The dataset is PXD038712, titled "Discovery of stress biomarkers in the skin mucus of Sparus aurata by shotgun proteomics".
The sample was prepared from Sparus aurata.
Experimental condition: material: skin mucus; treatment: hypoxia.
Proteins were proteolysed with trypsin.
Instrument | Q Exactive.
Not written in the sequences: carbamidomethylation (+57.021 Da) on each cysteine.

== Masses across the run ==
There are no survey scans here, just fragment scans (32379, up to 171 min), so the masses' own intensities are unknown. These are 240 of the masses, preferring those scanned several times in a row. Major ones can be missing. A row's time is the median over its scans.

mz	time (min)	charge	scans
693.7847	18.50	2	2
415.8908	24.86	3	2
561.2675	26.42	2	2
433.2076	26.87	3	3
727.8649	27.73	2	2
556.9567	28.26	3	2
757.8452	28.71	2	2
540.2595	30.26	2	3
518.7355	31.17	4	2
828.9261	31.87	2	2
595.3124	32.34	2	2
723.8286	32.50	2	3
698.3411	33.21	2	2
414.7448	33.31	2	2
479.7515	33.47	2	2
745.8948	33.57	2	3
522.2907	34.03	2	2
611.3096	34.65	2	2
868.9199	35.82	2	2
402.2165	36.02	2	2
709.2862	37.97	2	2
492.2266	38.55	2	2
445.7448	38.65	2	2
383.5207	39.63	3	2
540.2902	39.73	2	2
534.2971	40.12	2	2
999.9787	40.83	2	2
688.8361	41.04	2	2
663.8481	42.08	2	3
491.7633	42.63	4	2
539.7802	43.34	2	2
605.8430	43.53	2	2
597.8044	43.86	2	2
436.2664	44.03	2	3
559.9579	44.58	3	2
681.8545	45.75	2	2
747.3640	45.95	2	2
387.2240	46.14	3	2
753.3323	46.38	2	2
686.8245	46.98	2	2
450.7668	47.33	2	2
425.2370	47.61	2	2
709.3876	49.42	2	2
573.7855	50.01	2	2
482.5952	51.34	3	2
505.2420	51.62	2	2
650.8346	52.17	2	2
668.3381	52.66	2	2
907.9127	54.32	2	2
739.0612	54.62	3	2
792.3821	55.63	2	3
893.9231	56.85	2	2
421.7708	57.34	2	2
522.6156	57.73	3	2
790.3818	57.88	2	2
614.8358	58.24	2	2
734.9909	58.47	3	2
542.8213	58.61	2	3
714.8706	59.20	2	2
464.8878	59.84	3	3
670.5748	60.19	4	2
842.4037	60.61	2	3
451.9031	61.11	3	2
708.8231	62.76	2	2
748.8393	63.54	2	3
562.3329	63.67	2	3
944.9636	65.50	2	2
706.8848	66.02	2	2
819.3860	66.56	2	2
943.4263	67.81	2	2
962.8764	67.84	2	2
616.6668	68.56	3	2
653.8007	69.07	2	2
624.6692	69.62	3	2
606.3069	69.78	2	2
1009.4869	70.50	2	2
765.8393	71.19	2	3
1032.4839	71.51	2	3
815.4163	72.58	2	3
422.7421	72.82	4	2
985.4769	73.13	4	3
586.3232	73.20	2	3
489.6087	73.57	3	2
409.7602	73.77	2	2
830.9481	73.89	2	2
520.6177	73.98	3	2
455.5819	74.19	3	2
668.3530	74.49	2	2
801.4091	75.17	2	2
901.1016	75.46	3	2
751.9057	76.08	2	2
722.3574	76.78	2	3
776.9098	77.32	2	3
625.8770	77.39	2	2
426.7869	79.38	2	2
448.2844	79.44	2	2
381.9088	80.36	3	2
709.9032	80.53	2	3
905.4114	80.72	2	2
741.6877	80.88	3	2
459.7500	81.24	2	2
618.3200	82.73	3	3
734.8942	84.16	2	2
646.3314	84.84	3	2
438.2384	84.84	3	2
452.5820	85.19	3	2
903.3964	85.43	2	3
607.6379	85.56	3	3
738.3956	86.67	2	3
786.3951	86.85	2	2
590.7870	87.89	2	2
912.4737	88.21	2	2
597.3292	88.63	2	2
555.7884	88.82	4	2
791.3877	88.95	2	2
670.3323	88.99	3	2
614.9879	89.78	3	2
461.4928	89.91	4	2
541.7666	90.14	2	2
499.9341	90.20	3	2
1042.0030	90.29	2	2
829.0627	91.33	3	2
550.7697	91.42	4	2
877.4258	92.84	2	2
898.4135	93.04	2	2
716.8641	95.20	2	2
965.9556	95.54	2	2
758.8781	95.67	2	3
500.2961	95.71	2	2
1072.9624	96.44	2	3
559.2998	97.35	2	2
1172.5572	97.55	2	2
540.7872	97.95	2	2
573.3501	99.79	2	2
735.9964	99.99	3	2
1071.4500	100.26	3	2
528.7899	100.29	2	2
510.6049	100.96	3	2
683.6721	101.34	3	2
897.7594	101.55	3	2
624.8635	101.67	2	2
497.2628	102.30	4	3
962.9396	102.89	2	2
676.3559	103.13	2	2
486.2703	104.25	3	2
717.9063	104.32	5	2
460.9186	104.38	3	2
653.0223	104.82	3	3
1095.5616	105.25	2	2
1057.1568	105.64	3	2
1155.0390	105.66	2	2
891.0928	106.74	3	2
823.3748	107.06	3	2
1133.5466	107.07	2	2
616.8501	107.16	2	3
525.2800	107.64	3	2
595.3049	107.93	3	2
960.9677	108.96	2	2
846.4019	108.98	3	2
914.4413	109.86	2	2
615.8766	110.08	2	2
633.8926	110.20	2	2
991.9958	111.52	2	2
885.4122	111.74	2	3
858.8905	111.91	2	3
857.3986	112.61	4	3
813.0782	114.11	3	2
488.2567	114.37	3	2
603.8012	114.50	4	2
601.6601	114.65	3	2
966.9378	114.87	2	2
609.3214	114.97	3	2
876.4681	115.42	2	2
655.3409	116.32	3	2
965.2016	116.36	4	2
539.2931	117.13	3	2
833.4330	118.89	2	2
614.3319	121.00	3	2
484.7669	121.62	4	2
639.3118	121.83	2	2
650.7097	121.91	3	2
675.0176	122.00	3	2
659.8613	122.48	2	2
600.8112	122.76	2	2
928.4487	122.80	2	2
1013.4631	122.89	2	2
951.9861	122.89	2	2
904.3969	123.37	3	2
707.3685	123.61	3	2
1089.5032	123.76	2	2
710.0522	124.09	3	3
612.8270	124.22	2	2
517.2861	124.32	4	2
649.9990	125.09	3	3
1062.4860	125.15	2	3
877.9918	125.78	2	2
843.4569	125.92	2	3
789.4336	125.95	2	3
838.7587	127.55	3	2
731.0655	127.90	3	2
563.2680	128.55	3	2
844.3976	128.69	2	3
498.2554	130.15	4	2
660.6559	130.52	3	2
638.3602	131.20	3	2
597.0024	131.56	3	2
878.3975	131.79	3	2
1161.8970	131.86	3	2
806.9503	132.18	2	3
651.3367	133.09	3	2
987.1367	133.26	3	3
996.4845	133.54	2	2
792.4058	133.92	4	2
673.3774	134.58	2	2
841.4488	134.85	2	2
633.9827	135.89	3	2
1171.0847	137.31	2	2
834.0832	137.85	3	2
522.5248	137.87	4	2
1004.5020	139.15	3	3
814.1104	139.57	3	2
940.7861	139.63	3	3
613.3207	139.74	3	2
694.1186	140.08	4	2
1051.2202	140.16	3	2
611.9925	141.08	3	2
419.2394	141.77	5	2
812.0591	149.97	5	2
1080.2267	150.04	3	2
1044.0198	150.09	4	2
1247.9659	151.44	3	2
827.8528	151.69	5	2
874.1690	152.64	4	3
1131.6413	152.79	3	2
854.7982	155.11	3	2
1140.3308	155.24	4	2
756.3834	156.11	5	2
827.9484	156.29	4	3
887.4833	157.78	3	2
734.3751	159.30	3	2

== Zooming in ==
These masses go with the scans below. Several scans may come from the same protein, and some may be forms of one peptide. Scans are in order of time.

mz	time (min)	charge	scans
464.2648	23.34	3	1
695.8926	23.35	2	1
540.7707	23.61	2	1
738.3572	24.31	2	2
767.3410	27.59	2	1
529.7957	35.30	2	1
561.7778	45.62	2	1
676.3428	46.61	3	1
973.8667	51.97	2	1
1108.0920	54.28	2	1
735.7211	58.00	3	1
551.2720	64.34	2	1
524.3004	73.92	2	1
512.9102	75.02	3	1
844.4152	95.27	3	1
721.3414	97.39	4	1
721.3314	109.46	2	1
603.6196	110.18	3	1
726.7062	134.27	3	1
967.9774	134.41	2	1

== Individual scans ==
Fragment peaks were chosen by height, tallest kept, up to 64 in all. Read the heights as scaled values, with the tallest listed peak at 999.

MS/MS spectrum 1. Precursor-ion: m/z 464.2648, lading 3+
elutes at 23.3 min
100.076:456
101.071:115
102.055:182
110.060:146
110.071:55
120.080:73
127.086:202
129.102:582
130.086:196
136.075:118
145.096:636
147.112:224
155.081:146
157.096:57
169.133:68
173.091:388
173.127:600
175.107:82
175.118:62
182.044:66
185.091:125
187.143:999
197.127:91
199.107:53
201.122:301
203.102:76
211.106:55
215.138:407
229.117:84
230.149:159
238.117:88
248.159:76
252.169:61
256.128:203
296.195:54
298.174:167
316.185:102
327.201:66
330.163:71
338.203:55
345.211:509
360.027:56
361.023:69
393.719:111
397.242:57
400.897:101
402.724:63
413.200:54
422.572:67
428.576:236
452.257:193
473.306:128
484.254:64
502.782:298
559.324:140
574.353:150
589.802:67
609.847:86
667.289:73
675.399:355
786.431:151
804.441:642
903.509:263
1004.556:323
Candidate: ATTLTVETTKPTK (99%)
Peak assignments: 147.112 is y1, 248.159 is y2, 345.211 is y3, 473.306 is y4, 574.353 is y5, 675.399 is y6, 338.203 is y6²⁺, 804.441 is y7, 402.724 is y7²⁺, 903.509 is y8, 452.257 is y8²⁺, 1004.556 is y9, 502.782 is y9²⁺, 559.324 is y10²⁺, 609.847 is y11²⁺, 173.091 is b2, 129.102 is y1-H2O, 130.086 is y1-NH3, 230.149 is y2-H2O, 327.201 is y3-H2O, 786.431 is y7-H2O, 393.719 is y7-H2O²⁺, 155.081 is b2-H2O, 256.128 is b3-H2O, 145.096 is a2, 173.127 is TV-CO internal, 175.107 is TT-CO internal, 185.091 is TT-H2O internal, 187.143 is TL-CO internal, 197.127 is TL-H2O internal, 199.107 is PT internal, 201.122 is TV internal, 203.102 is TT internal, 211.106 is VE-H2O internal, 215.138 is TL internal, 229.117 is VE internal, 298.174 is TTL-H2O internal, 316.185 is TTL internal, 330.163 is TVE internal, 102.055 is imm E

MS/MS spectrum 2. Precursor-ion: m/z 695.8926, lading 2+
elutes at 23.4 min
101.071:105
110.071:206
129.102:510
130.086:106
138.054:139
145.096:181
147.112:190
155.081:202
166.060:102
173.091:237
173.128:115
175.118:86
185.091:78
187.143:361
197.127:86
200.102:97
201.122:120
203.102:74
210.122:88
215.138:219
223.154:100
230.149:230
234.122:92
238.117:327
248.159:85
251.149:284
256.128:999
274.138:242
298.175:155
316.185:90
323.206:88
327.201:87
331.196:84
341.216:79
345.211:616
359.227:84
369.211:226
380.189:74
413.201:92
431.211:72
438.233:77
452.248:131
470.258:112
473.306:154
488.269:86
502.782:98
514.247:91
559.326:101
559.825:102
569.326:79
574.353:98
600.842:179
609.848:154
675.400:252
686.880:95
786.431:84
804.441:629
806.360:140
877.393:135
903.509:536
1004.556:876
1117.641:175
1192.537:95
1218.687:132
Same neutral mass as scan 1, at another charge and at about the same time. Shared peaks include scan 1's y5, y6, y7, y8, y9, y9²⁺, y10²⁺ and y11²⁺.
Candidate: ATTLTVETTKPTK (99%)
Peak assignments: 147.112 is y1, 248.159 is y2, 345.211 is y3, 473.306 is y4, 574.353 is y5, 675.400 is y6, 804.441 is y7, 903.509 is y8, 1004.556 is y9, 502.782 is y9²⁺, 1117.641 is y10, 559.326 is y10²⁺, 1218.687 is y11, 609.848 is y11²⁺, 173.091 is b2, 274.138 is b3, 488.269 is b5, 129.102 is y1-H2O, 130.086 is y1-NH3, 230.149 is y2-H2O, 327.201 is y3-H2O, 786.431 is y7-H2O, 600.842 is y11-H2O²⁺, 155.081 is b2-H2O, 256.128 is b3-H2O, 369.211 is b4-H2O, 470.258 is b5-H2O, 569.326 is b6-H2O, 145.096 is a2, 686.880 is precursor-H2O²⁺, 173.128 is TV-CO internal, 185.091 is TT-H2O internal, 187.143 is TL-CO internal, 197.127 is TL-H2O internal, 201.122 is TV internal, 203.102 is TT internal, 215.138 is TL internal, 298.175 is TTL-H2O internal, 316.185 is TTL internal, 331.196 is TTK internal, 431.211 is TVET internal, 559.825 is y10²⁺ iso1

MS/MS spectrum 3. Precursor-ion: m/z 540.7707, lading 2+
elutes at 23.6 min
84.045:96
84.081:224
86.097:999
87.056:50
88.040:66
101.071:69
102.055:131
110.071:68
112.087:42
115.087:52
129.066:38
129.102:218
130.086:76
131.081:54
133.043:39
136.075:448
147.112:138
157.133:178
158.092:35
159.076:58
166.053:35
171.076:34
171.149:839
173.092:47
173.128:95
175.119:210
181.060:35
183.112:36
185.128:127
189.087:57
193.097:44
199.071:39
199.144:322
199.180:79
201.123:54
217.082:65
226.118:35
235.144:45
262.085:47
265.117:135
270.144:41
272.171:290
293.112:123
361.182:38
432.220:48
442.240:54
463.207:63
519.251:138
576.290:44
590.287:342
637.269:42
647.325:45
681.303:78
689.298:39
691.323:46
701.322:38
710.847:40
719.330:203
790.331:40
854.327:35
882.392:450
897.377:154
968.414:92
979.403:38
Candidate: VVYEASAGER (99%)
Peak assignments: 175.119 is y1, 361.182 is y3, 432.220 is y4, 519.251 is y5, 590.287 is y6, 719.330 is y7, 882.392 is y8, 199.144 is b2, 158.092 is y1-NH3, 701.322 is y7-H2O, 171.149 is a2, 84.045 is imm E-H2O, 102.055 is imm E, 112.087 is imm R-NH3, 136.075 is imm Y

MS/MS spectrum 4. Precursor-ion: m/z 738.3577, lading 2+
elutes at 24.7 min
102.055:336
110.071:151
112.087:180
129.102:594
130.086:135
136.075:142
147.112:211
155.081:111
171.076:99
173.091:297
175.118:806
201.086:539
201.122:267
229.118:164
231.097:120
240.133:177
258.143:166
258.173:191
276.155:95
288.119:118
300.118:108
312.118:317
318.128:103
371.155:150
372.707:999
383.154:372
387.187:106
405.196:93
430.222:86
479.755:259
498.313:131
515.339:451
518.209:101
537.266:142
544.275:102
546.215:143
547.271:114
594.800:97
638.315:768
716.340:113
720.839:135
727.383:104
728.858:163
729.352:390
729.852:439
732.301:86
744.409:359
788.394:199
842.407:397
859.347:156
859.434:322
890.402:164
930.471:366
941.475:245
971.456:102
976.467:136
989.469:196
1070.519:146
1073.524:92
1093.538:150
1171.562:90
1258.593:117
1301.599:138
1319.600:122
Candidate: AESTEVDNDLARR (99%)
Peak assignments: 175.118 is y1, 515.339 is y4, 744.409 is y6, 372.707 is y6²⁺, 859.434 is y7, 430.222 is y7²⁺, 479.755 is y8²⁺, 544.275 is y9²⁺, 594.800 is y10²⁺, 638.315 is y11²⁺, 201.086 is b2, 288.119 is b3, 518.209 is b5, 732.301 is b7, 1301.599 is b12, 498.313 is y4-NH3, 727.383 is y6-NH3, 842.407 is y7-NH3, 941.475 is y8-NH3, 1070.519 is y9-NH3, 1171.562 is y10-NH3, 1258.593 is y11-NH3, 371.155 is b4-H2O, 173.091 is a2, 729.352 is precursor-H2O²⁺, 201.122 is EV-CO internal, 229.118 is EV internal, 231.097 is TE internal, 300.118 is EST-H2O internal, 318.128 is EST internal, 102.055 is imm E, 112.087 is imm R-NH3, 729.852 is precursor-H2O²⁺ iso1

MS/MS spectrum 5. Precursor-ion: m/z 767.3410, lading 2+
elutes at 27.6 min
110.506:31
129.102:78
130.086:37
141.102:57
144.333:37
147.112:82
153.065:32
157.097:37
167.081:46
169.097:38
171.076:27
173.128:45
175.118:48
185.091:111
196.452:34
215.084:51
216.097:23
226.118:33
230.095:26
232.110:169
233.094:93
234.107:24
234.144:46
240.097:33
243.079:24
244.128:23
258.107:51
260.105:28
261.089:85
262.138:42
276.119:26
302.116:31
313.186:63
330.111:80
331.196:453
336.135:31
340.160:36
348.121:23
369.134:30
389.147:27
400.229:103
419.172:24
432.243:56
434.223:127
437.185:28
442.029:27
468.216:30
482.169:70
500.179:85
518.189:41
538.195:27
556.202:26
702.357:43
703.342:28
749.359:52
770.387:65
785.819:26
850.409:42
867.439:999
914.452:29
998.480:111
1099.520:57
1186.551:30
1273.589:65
Candidate: EMSSTMPGGQQPQR (99%)
Peak assignments: 175.118 is y1, 400.229 is y3, 770.387 is y7, 867.439 is y8, 434.223 is y8²⁺, 998.480 is y9, 1099.520 is y10, 1186.551 is y11, 1273.589 is y12, 261.089 is b2, 348.121 is b3, 850.409 is y8-NH3, 243.079 is b2-H2O, 330.111 is b3-H2O, 518.189 is b5-H2O, 233.094 is a2, 226.118 is QP internal, 258.107 is SST-H2O internal, 276.119 is SST internal, 340.160 is PGGQ internal, 468.216 is PGGQQ internal

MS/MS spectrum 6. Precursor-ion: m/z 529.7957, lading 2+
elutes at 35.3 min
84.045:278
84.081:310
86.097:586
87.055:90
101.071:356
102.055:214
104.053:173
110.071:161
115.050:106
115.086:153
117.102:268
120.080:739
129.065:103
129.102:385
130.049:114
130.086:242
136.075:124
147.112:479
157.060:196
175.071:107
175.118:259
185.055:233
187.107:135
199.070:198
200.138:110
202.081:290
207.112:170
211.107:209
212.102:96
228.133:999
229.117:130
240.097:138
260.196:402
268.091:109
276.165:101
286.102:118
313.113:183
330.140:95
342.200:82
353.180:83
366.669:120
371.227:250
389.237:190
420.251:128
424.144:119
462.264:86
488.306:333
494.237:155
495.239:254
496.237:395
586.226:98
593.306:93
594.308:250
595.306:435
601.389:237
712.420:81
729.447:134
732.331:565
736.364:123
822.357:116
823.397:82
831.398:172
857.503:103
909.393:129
Candidate: SNQQIVEIK (99%)
Peak assignments: 147.112 is y1, 260.196 is y2, 389.237 is y3, 488.306 is y4, 601.389 is y5, 729.447 is y6, 857.503 is y7, 202.081 is b2, 330.140 is b3, 129.102 is y1-H2O, 130.086 is y1-NH3, 371.227 is y3-H2O, 712.420 is y6-NH3, 420.251 is y7-H2O²⁺, 185.055 is b2-NH3, 313.113 is b3-NH3, 342.200 is IVE internal, 84.045 is imm E-H2O, 84.081 is imm K-NH3, 86.097 is imm L/I, 87.055 is imm N, 101.071 is imm Q, 102.055 is imm E

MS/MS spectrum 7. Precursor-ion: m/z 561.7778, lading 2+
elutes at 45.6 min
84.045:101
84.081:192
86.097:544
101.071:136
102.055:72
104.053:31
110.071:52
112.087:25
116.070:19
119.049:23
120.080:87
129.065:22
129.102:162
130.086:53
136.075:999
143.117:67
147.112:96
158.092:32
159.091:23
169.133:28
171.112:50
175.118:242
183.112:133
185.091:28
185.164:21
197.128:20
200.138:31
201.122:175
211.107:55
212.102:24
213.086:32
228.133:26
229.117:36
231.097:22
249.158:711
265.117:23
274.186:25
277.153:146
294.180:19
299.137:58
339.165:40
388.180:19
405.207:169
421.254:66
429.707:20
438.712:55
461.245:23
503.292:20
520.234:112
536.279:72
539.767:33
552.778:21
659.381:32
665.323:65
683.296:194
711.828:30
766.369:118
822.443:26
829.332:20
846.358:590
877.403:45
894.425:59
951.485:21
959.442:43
Candidate: EVQTEDFVR (90%)
Peak assignments: 175.118 is y1, 274.186 is y2, 421.254 is y3, 536.279 is y4, 665.323 is y5, 766.369 is y6, 894.425 is y7, 229.117 is b2, 158.092 is y1-NH3, 877.403 is y7-NH3, 438.712 is y7-H2O²⁺, 211.107 is b2-H2O, 339.165 is b3-H2O, 102.055 is a1, 201.122 is a2, 84.045 is imm E-H2O, 101.071 is imm Q, 112.087 is imm R-NH3, 120.080 is imm F
Looks chimeric with: YIYYDTER [z=2] - 277.153 is b2, 405.207 is y3, 520.234 is y4, 683.296 is y5, 846.358 is y6, 959.442 is y7

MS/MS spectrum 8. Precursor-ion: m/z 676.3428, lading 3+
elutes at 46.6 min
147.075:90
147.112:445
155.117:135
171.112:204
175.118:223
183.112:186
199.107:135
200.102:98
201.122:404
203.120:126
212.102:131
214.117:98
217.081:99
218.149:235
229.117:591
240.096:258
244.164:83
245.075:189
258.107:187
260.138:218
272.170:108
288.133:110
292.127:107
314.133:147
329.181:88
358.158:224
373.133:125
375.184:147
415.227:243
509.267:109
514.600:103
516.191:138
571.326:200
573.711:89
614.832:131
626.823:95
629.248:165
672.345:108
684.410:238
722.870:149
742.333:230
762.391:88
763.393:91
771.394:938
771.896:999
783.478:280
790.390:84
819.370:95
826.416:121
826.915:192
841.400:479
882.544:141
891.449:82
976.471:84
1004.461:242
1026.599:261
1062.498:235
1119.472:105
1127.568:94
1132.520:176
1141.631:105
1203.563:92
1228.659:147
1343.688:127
Candidate: LDEQPTDSDGSVVLRPGNK (99%)
Peak assignments: 147.112 is y1, 415.227 is y4, 571.326 is y5, 684.410 is y6, 783.478 is y7, 882.544 is y8, 1026.599 is y10, 1141.631 is y11, 1228.659 is y12, 614.832 is y12²⁺, 1343.688 is y13, 672.345 is y13²⁺, 722.870 is y14²⁺, 771.394 is y15²⁺, 229.117 is b2, 358.158 is b3, 762.391 is y15-H2O²⁺, 826.416 is y16-H2O²⁺, 826.915 is y16-NH3²⁺, 201.122 is a2, 171.112 is PT-CO internal, 199.107 is PT internal, 217.081 is TD internal, 240.096 is EQ-H2O internal, 245.075 is DE internal, 258.107 is EQ internal, 314.133 is PTD internal, 373.133 is DEQ internal, 516.191 is PTDSD internal, 771.896 is y15²⁺ iso1

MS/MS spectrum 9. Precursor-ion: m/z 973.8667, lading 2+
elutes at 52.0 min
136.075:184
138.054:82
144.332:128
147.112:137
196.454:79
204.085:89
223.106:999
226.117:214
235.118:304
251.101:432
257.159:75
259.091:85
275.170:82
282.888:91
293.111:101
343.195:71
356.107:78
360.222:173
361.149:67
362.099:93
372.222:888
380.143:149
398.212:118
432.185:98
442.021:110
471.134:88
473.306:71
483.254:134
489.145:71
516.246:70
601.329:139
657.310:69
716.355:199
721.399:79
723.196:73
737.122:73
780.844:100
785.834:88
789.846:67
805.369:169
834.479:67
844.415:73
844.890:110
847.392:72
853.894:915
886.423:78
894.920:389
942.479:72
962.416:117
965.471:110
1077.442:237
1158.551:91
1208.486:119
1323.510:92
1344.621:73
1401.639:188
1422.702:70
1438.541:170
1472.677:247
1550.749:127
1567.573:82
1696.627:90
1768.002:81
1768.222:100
Candidate: SYEEDDMDDMDTQPQK (99%)
Peak assignments: 147.112 is y1, 275.170 is y2, 372.222 is y3, 601.329 is y5, 716.355 is y6, 847.392 is y7, 962.416 is y8, 1077.442 is y9, 1208.486 is y10, 1323.510 is y11, 1438.541 is y12, 1567.573 is y13, 1696.627 is y14, 251.101 is b2, 380.143 is b3, 257.159 is y2-H2O, 483.254 is y4-NH3, 223.106 is a2, 226.117 is QP internal, 259.091 is EE internal, 293.111 is YE internal, 362.099 is DDM internal, 489.145 is EEDD internal, 136.075 is imm Y
Looks chimeric with: KLPHAGGEVSLSDMQHNK [z=2] - 398.212 is y3, 657.310 is y5, 1158.551 is y10, 1344.621 is y12, 1401.639 is y13, 1422.702 is b14, 1472.677 is y14, 1550.749 is b15

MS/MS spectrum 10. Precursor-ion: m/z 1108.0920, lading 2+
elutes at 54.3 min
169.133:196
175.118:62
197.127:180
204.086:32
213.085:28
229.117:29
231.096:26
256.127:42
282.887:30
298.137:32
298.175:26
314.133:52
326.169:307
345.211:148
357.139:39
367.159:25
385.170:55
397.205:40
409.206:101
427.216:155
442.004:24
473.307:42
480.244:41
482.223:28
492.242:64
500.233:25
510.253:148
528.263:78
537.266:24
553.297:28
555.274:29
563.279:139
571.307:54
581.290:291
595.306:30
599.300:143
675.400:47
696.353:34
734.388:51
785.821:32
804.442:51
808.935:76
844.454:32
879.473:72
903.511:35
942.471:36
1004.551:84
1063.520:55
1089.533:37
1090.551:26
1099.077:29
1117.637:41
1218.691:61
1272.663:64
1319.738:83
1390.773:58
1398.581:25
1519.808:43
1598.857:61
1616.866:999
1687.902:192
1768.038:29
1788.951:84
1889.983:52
Compared with scan 1, the neutral mass is about 824.40 Da heavier. The peaks in common include scan 1's y3, y4, y6, y7, y8 and y9.
Candidate: PVETTAPEATTLTVETTKPTK (99%)
Peak assignments: 345.211 is y3, 473.307 is y4, 675.400 is y6, 804.442 is y7, 903.511 is y8, 1004.551 is y9, 1117.637 is y10, 1218.691 is y11, 1319.738 is y12, 1390.773 is y13, 1519.808 is y14, 1616.866 is y15, 808.935 is y15²⁺, 1687.902 is y16, 844.454 is y16²⁺, 1788.951 is y17, 1889.983 is y18, 197.127 is b2, 326.169 is b3, 427.216 is b4, 528.263 is b5, 599.300 is b6, 696.353 is b7, 1598.857 is y15-H2O, 409.206 is b4-H2O, 510.253 is b5-H2O, 581.290 is b6-H2O, 169.133 is a2, 298.175 is a3, 571.307 is a6, 1099.077 is precursor-H2O²⁺, 213.085 is ET-H2O internal, 229.117 is VE internal, 231.096 is ET internal, 298.137 is APE internal, 500.233 is PEATT internal

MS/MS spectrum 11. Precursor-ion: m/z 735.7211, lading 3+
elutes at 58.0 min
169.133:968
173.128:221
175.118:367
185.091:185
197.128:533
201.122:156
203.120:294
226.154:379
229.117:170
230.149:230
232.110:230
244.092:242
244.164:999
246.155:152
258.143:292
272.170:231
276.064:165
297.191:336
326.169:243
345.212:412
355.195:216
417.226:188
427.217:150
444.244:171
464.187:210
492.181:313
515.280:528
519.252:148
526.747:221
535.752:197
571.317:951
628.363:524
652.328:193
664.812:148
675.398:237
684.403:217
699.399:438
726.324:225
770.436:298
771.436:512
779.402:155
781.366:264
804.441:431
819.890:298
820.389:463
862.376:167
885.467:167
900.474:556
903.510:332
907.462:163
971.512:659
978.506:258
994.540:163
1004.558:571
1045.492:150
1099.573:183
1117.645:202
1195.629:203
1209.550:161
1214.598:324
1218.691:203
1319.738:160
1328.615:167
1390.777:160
Compared with scan 1, this peptide measures about 814.37 Da heavier. The peaks in common include scan 1's y3, y6, y7, y8 and y9.
Candidate: PVETTASEATTLTVETTKPTK (98%)
Peak assignments: 345.212 is y3, 675.398 is y6, 804.441 is y7, 903.510 is y8, 1004.558 is y9, 1117.645 is y10, 1218.691 is y11, 1319.738 is y12, 1390.777 is y13, 197.128 is b2, 326.169 is b3, 427.217 is b4, 230.149 is y2-H2O, 169.133 is a2

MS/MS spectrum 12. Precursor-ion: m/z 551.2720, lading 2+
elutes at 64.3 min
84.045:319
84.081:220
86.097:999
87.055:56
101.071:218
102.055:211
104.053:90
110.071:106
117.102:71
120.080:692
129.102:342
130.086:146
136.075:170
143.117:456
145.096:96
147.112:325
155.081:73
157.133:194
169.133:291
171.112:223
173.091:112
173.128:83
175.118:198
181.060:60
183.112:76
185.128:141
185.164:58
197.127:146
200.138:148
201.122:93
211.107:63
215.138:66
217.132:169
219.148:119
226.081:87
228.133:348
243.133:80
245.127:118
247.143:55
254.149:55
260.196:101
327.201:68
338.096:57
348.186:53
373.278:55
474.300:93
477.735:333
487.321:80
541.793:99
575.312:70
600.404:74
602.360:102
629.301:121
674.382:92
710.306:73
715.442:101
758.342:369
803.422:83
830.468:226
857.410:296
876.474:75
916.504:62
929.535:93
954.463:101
Candidate: FPVEQYYR (99%)
Peak assignments: 175.118 is y1, 629.301 is y4, 758.342 is y5, 857.410 is y6, 954.463 is y7, 477.735 is y7²⁺, 245.127 is b2, 217.132 is a2, 84.045 is imm E-H2O, 101.071 is imm Q, 102.055 is imm E, 120.080 is imm F, 136.075 is imm Y

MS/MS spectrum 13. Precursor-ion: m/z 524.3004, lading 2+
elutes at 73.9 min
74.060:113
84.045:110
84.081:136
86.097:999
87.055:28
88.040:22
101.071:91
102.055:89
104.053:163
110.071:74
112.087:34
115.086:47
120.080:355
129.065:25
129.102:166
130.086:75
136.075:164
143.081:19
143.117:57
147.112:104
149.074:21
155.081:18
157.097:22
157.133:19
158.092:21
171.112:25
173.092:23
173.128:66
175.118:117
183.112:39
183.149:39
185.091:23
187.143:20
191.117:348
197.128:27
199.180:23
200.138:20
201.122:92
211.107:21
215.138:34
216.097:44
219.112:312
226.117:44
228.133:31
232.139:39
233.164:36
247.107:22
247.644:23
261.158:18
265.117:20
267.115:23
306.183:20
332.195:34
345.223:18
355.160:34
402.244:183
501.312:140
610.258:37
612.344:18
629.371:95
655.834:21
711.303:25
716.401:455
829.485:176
Candidate: AFISQVGLGR (99%)
Peak assignments: 175.118 is y1, 232.139 is y2, 345.223 is y3, 402.244 is y4, 501.312 is y5, 629.371 is y6, 716.401 is y7, 829.485 is y8, 219.112 is b2, 332.195 is b3, 158.092 is y1-NH3, 612.344 is y6-NH3, 191.117 is a2, 129.102 is VG-CO internal, 143.117 is GL-CO internal, 157.097 is VG internal, 171.112 is GL internal, 173.128 is IS-CO internal, 183.112 is IS-H2O internal, 200.138 is QV-CO internal, 201.122 is IS internal, 216.097 is SQ internal, 228.133 is QV internal, 233.164 is FI-CO internal, 261.158 is FI internal, 84.045 is imm Q-NH3, 86.097 is imm L/I, 101.071 is imm Q, 112.087 is imm R-NH3, 120.080 is imm F

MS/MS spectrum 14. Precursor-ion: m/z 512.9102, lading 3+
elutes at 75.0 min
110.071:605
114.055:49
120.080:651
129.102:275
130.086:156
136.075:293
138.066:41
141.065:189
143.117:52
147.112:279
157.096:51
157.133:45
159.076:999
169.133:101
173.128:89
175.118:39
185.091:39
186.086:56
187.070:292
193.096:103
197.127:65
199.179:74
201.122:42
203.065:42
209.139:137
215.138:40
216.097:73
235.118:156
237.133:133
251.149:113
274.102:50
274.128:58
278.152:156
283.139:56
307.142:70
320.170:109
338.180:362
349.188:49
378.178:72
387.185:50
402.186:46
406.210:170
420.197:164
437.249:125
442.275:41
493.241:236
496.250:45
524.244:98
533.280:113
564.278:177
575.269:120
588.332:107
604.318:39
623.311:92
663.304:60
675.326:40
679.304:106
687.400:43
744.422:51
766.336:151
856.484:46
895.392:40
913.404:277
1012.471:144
Candidate: no reliable match

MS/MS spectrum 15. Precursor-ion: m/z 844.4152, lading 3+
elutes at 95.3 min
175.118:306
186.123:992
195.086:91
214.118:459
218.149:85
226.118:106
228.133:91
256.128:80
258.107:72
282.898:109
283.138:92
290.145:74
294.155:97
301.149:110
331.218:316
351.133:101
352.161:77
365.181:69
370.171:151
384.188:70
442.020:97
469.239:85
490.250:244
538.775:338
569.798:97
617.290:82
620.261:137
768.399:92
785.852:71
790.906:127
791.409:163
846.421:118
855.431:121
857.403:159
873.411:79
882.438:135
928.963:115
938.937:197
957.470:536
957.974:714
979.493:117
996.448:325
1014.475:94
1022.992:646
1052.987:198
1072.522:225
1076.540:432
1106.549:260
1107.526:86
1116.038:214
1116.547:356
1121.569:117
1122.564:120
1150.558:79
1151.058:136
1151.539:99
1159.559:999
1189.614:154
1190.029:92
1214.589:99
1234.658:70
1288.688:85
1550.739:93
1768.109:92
Candidate: NVSSVMGFESNQLPANAPIEDRR (99%)
Peak assignments: 175.118 is y1, 331.218 is y2, 569.798 is y10²⁺, 790.906 is y14²⁺, 855.431 is y15²⁺, 928.963 is y16²⁺, 957.470 is y17²⁺, 1022.992 is y18²⁺, 1072.522 is y19²⁺, 1116.038 is y20²⁺, 1159.559 is y21²⁺, 214.118 is b2, 301.149 is b3, 768.399 is y6-NH3, 1121.569 is y10-NH3, 1234.658 is y11-NH3, 846.421 is y15-H2O²⁺, 1014.475 is y18-NH3²⁺, 1107.526 is y20-NH3²⁺, 1150.558 is y21-H2O²⁺, 283.138 is b3-H2O, 370.171 is b4-H2O, 469.239 is b5-H2O, 186.123 is a2, 791.409 is y14²⁺ iso1, 957.974 is y17²⁺ iso1, 1116.547 is y20²⁺ iso1, 1122.564 is y10-NH3 iso1, 1151.058 is y21-H2O²⁺ iso1

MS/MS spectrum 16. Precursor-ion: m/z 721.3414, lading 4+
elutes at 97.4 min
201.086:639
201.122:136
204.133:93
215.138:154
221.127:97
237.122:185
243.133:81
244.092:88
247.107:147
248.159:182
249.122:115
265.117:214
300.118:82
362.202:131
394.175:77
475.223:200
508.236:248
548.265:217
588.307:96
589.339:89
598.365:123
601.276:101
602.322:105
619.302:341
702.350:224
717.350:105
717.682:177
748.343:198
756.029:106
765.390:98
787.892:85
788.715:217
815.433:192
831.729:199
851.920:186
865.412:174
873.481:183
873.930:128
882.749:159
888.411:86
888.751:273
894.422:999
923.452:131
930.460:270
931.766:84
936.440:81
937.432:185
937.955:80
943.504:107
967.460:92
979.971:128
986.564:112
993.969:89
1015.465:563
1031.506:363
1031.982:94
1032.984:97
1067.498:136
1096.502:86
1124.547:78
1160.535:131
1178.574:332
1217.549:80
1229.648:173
Candidate: AESTEVDNDLARRDAETLFEAGENTK selected as M+1 (90%)
Peak assignments: 248.159 is y2, 362.202 is y3, 548.265 is y5, 619.302 is y6, 748.343 is y7, 717.350 is y19³⁺, 788.715 is y21³⁺, 831.729 is y22³⁺, 865.412 is y23³⁺, 894.422 is y24³⁺, 201.086 is b2, 937.432 is b17²⁺, 993.969 is b18²⁺, 1067.498 is b19²⁺, 237.122 is y4-H2O²⁺, 717.682 is y19³⁺ iso1

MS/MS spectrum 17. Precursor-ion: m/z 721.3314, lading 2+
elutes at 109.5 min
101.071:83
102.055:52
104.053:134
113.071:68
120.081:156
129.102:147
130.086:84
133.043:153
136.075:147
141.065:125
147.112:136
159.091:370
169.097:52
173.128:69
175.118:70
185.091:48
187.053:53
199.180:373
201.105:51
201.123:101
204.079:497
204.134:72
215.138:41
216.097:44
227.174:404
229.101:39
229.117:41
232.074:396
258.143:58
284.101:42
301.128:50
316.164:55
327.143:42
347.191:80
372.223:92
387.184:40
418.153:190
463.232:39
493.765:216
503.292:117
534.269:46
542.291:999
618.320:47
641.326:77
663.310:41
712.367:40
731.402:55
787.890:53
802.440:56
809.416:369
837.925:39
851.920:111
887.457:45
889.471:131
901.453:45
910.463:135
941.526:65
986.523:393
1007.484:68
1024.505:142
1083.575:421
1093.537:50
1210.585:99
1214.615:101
Candidate: CAWNTPAFFAEK (99%)
Peak assignments: 147.112 is y1, 347.191 is y3, 641.326 is y5, 712.367 is y6, 809.416 is y7, 910.463 is y8, 1024.505 is y9, 1210.585 is y10, 232.074 is b2, 418.153 is b3, 129.102 is y1-H2O, 130.086 is y1-NH3, 258.143 is y2-H2O, 1007.484 is y9-NH3, 133.043 is a1, 204.079 is a2, 316.164 is PAF internal, 463.232 is PAFF internal, 534.269 is PAFFA internal, 663.310 is PAFFAE internal, 102.055 is imm E, 120.081 is imm F, 159.091 is imm W
Looks chimeric with: IIMPPSALDQLSR [z=2] - 175.118 is y1, 227.174 is b2, 503.292 is y4, 618.320 is y5, 731.402 is y6, 802.440 is y7, 889.471 is y8, 986.523 is y9, 1083.575 is y10, 1214.615 is y11

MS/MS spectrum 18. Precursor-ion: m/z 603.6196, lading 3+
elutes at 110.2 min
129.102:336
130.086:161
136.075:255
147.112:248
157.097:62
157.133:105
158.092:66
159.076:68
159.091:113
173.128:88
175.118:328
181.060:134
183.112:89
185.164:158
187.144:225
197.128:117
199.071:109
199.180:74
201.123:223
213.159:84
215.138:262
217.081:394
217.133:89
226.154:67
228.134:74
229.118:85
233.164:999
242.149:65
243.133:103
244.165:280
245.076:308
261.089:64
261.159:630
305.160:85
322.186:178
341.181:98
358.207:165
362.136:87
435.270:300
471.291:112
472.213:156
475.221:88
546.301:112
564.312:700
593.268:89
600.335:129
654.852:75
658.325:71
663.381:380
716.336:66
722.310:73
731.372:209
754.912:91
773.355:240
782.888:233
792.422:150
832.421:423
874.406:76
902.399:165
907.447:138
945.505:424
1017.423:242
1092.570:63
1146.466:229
Candidate: DEARPFGEDEVELFR (99%)
Peak assignments: 175.118 is y1, 322.186 is y2, 435.270 is y3, 564.312 is y4, 663.381 is y5, 792.422 is y6, 907.447 is y7, 782.888 is y13²⁺, 245.076 is b2, 472.213 is b4, 716.336 is b6, 773.355 is b7, 902.399 is b8, 1017.423 is b9, 1146.466 is b10, 158.092 is y1-NH3, 305.160 is y2-NH3, 546.301 is y4-H2O, 217.081 is a2, 874.406 is a8

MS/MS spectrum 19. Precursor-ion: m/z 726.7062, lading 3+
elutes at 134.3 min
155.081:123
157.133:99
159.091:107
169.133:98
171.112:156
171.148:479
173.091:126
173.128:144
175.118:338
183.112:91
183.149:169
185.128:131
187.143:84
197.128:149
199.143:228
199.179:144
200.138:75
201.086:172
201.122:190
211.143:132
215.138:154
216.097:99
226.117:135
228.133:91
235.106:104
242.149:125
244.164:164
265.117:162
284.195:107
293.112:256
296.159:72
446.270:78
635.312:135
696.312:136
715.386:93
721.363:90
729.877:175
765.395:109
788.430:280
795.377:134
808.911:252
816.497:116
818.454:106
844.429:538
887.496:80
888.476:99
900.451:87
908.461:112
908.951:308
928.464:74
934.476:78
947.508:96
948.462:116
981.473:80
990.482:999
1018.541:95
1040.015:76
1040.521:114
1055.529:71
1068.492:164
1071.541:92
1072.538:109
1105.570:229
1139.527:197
Candidate: VVYEASAGERLDEALESALR (99%)
Peak assignments: 175.118 is y1, 446.270 is y4, 888.476 is y8, 729.877 is y13²⁺, 765.395 is y14²⁺, 808.911 is y15²⁺, 844.429 is y16²⁺, 908.951 is y17²⁺, 990.482 is y18²⁺, 1040.015 is y19²⁺, 199.143 is b2, 721.363 is y13-NH3²⁺, 981.473 is y18-H2O²⁺, 171.148 is a2, 216.097 is SAG internal, 1040.521 is y19²⁺ iso1

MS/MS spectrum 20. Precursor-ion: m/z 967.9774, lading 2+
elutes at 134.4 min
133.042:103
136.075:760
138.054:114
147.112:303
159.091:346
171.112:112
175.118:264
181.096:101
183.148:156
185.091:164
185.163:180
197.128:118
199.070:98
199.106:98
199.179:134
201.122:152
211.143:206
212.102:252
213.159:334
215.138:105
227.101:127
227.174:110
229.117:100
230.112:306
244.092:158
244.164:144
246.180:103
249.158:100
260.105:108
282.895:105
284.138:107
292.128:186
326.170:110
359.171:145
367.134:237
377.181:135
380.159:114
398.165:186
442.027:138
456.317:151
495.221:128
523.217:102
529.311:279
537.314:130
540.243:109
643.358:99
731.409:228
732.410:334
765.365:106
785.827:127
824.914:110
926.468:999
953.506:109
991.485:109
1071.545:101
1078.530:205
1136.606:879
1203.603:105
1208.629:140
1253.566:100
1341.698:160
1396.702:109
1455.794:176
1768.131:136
Candidate: QTFYCVPIPGENPWVK (99%)
Peak assignments: 147.112 is y1, 246.180 is y2, 529.311 is y4, 643.358 is y5, 926.468 is y8, 1136.606 is y10, 230.112 is b2, 377.181 is b3, 540.243 is b4, 212.102 is b2-H2O, 359.171 is b3-H2O, 523.217 is b4-NH3, 183.148 is PI-CO internal, 197.128 is VP internal, 211.143 is PI internal, 244.092 is EN internal, 260.105 is CV internal, 284.138 is PW internal, 398.165 is PGEN internal, 495.221 is PGENP internal, 133.042 is imm C(cam), 136.075 is imm Y, 159.091 is imm W

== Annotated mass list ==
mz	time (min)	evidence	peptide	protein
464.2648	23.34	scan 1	ATTLTVETTKPTK	VWFD domain-containing protein (A0A671UB16)
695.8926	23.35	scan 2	ATTLTVETTKPTK	VWFD domain-containing protein (A0A671UB16)
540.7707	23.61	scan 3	VVYEASAGER	Annexin (A0A671XRZ8)
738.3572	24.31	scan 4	AESTEVDNDLARR	Annexin (A0A671XRZ8)
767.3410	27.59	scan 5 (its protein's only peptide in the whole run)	EMSSTMPGGQQPQR	PAPOLG (rests on one peptide)
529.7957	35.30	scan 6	SNQQIVEIK	Annexin (A0A671XRZ8)
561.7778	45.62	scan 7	EVQTEDFVR	FKBP10
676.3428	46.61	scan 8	LDEQPTDSDGSVVLRPGNK	TXNIP
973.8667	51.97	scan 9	SYEEDDMDDMDTQPQK	MCMBP
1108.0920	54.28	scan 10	PVETTAPEATTLTVETTKPTK	VWFD domain-containing protein (A0A671UB16)
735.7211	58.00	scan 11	PVETTASEATTLTVETTKPTK	VWFD domain-containing protein (A0A671UB16)
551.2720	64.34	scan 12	FPVEQYYR	TSN
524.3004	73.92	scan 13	AFISQVGLGR	FKBP10
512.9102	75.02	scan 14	unknown	-
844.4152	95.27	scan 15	NVSSVMGFESNQLPANAPIEDRR	PDP1
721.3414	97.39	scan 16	AESTEVDNDLARRDAETLFEAGENTK selected as M+1	Annexin (A0A671XRZ8)
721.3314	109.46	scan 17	CAWNTPAFFAEK	Annexin (A0A671XRZ8)
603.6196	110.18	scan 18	DEARPFGEDEVELFR	Zgc:158403 (A0A671XXT1)
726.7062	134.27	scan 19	VVYEASAGERLDEALESALR	Annexin (A0A671XRZ8)
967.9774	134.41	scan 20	QTFYCVPIPGENPWVK	MCMBP

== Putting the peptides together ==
- Scans 1, 2, 10 and 11: 3 peptides of VWFD domain-containing protein (A0A671UB16). These scans cover residues 1260-1280 and 1339-1359 of its 1468 residues.
- Scans 3, 4, 6, 16, 17 and 19: 6 peptides of Annexin (LOC115592787, A0A671XRZ8). These scans cover residues 82-101, 145-153, 189-214 and 270-281 of its 346 residues.
- Scans 7 and 13: 2 peptides of peptidylprolyl isomerase (FKBP10, A0A671XTI6). These scans cover residues 60-68 and 91-100 of its 585 residues.
- Scans 9 and 20: 2 peptides of Mini-chromosome maintenance complex-binding protein (MCMBP, A0A671XTQ0). These scans cover residues 125-140 and 165-180 of its 633 residues.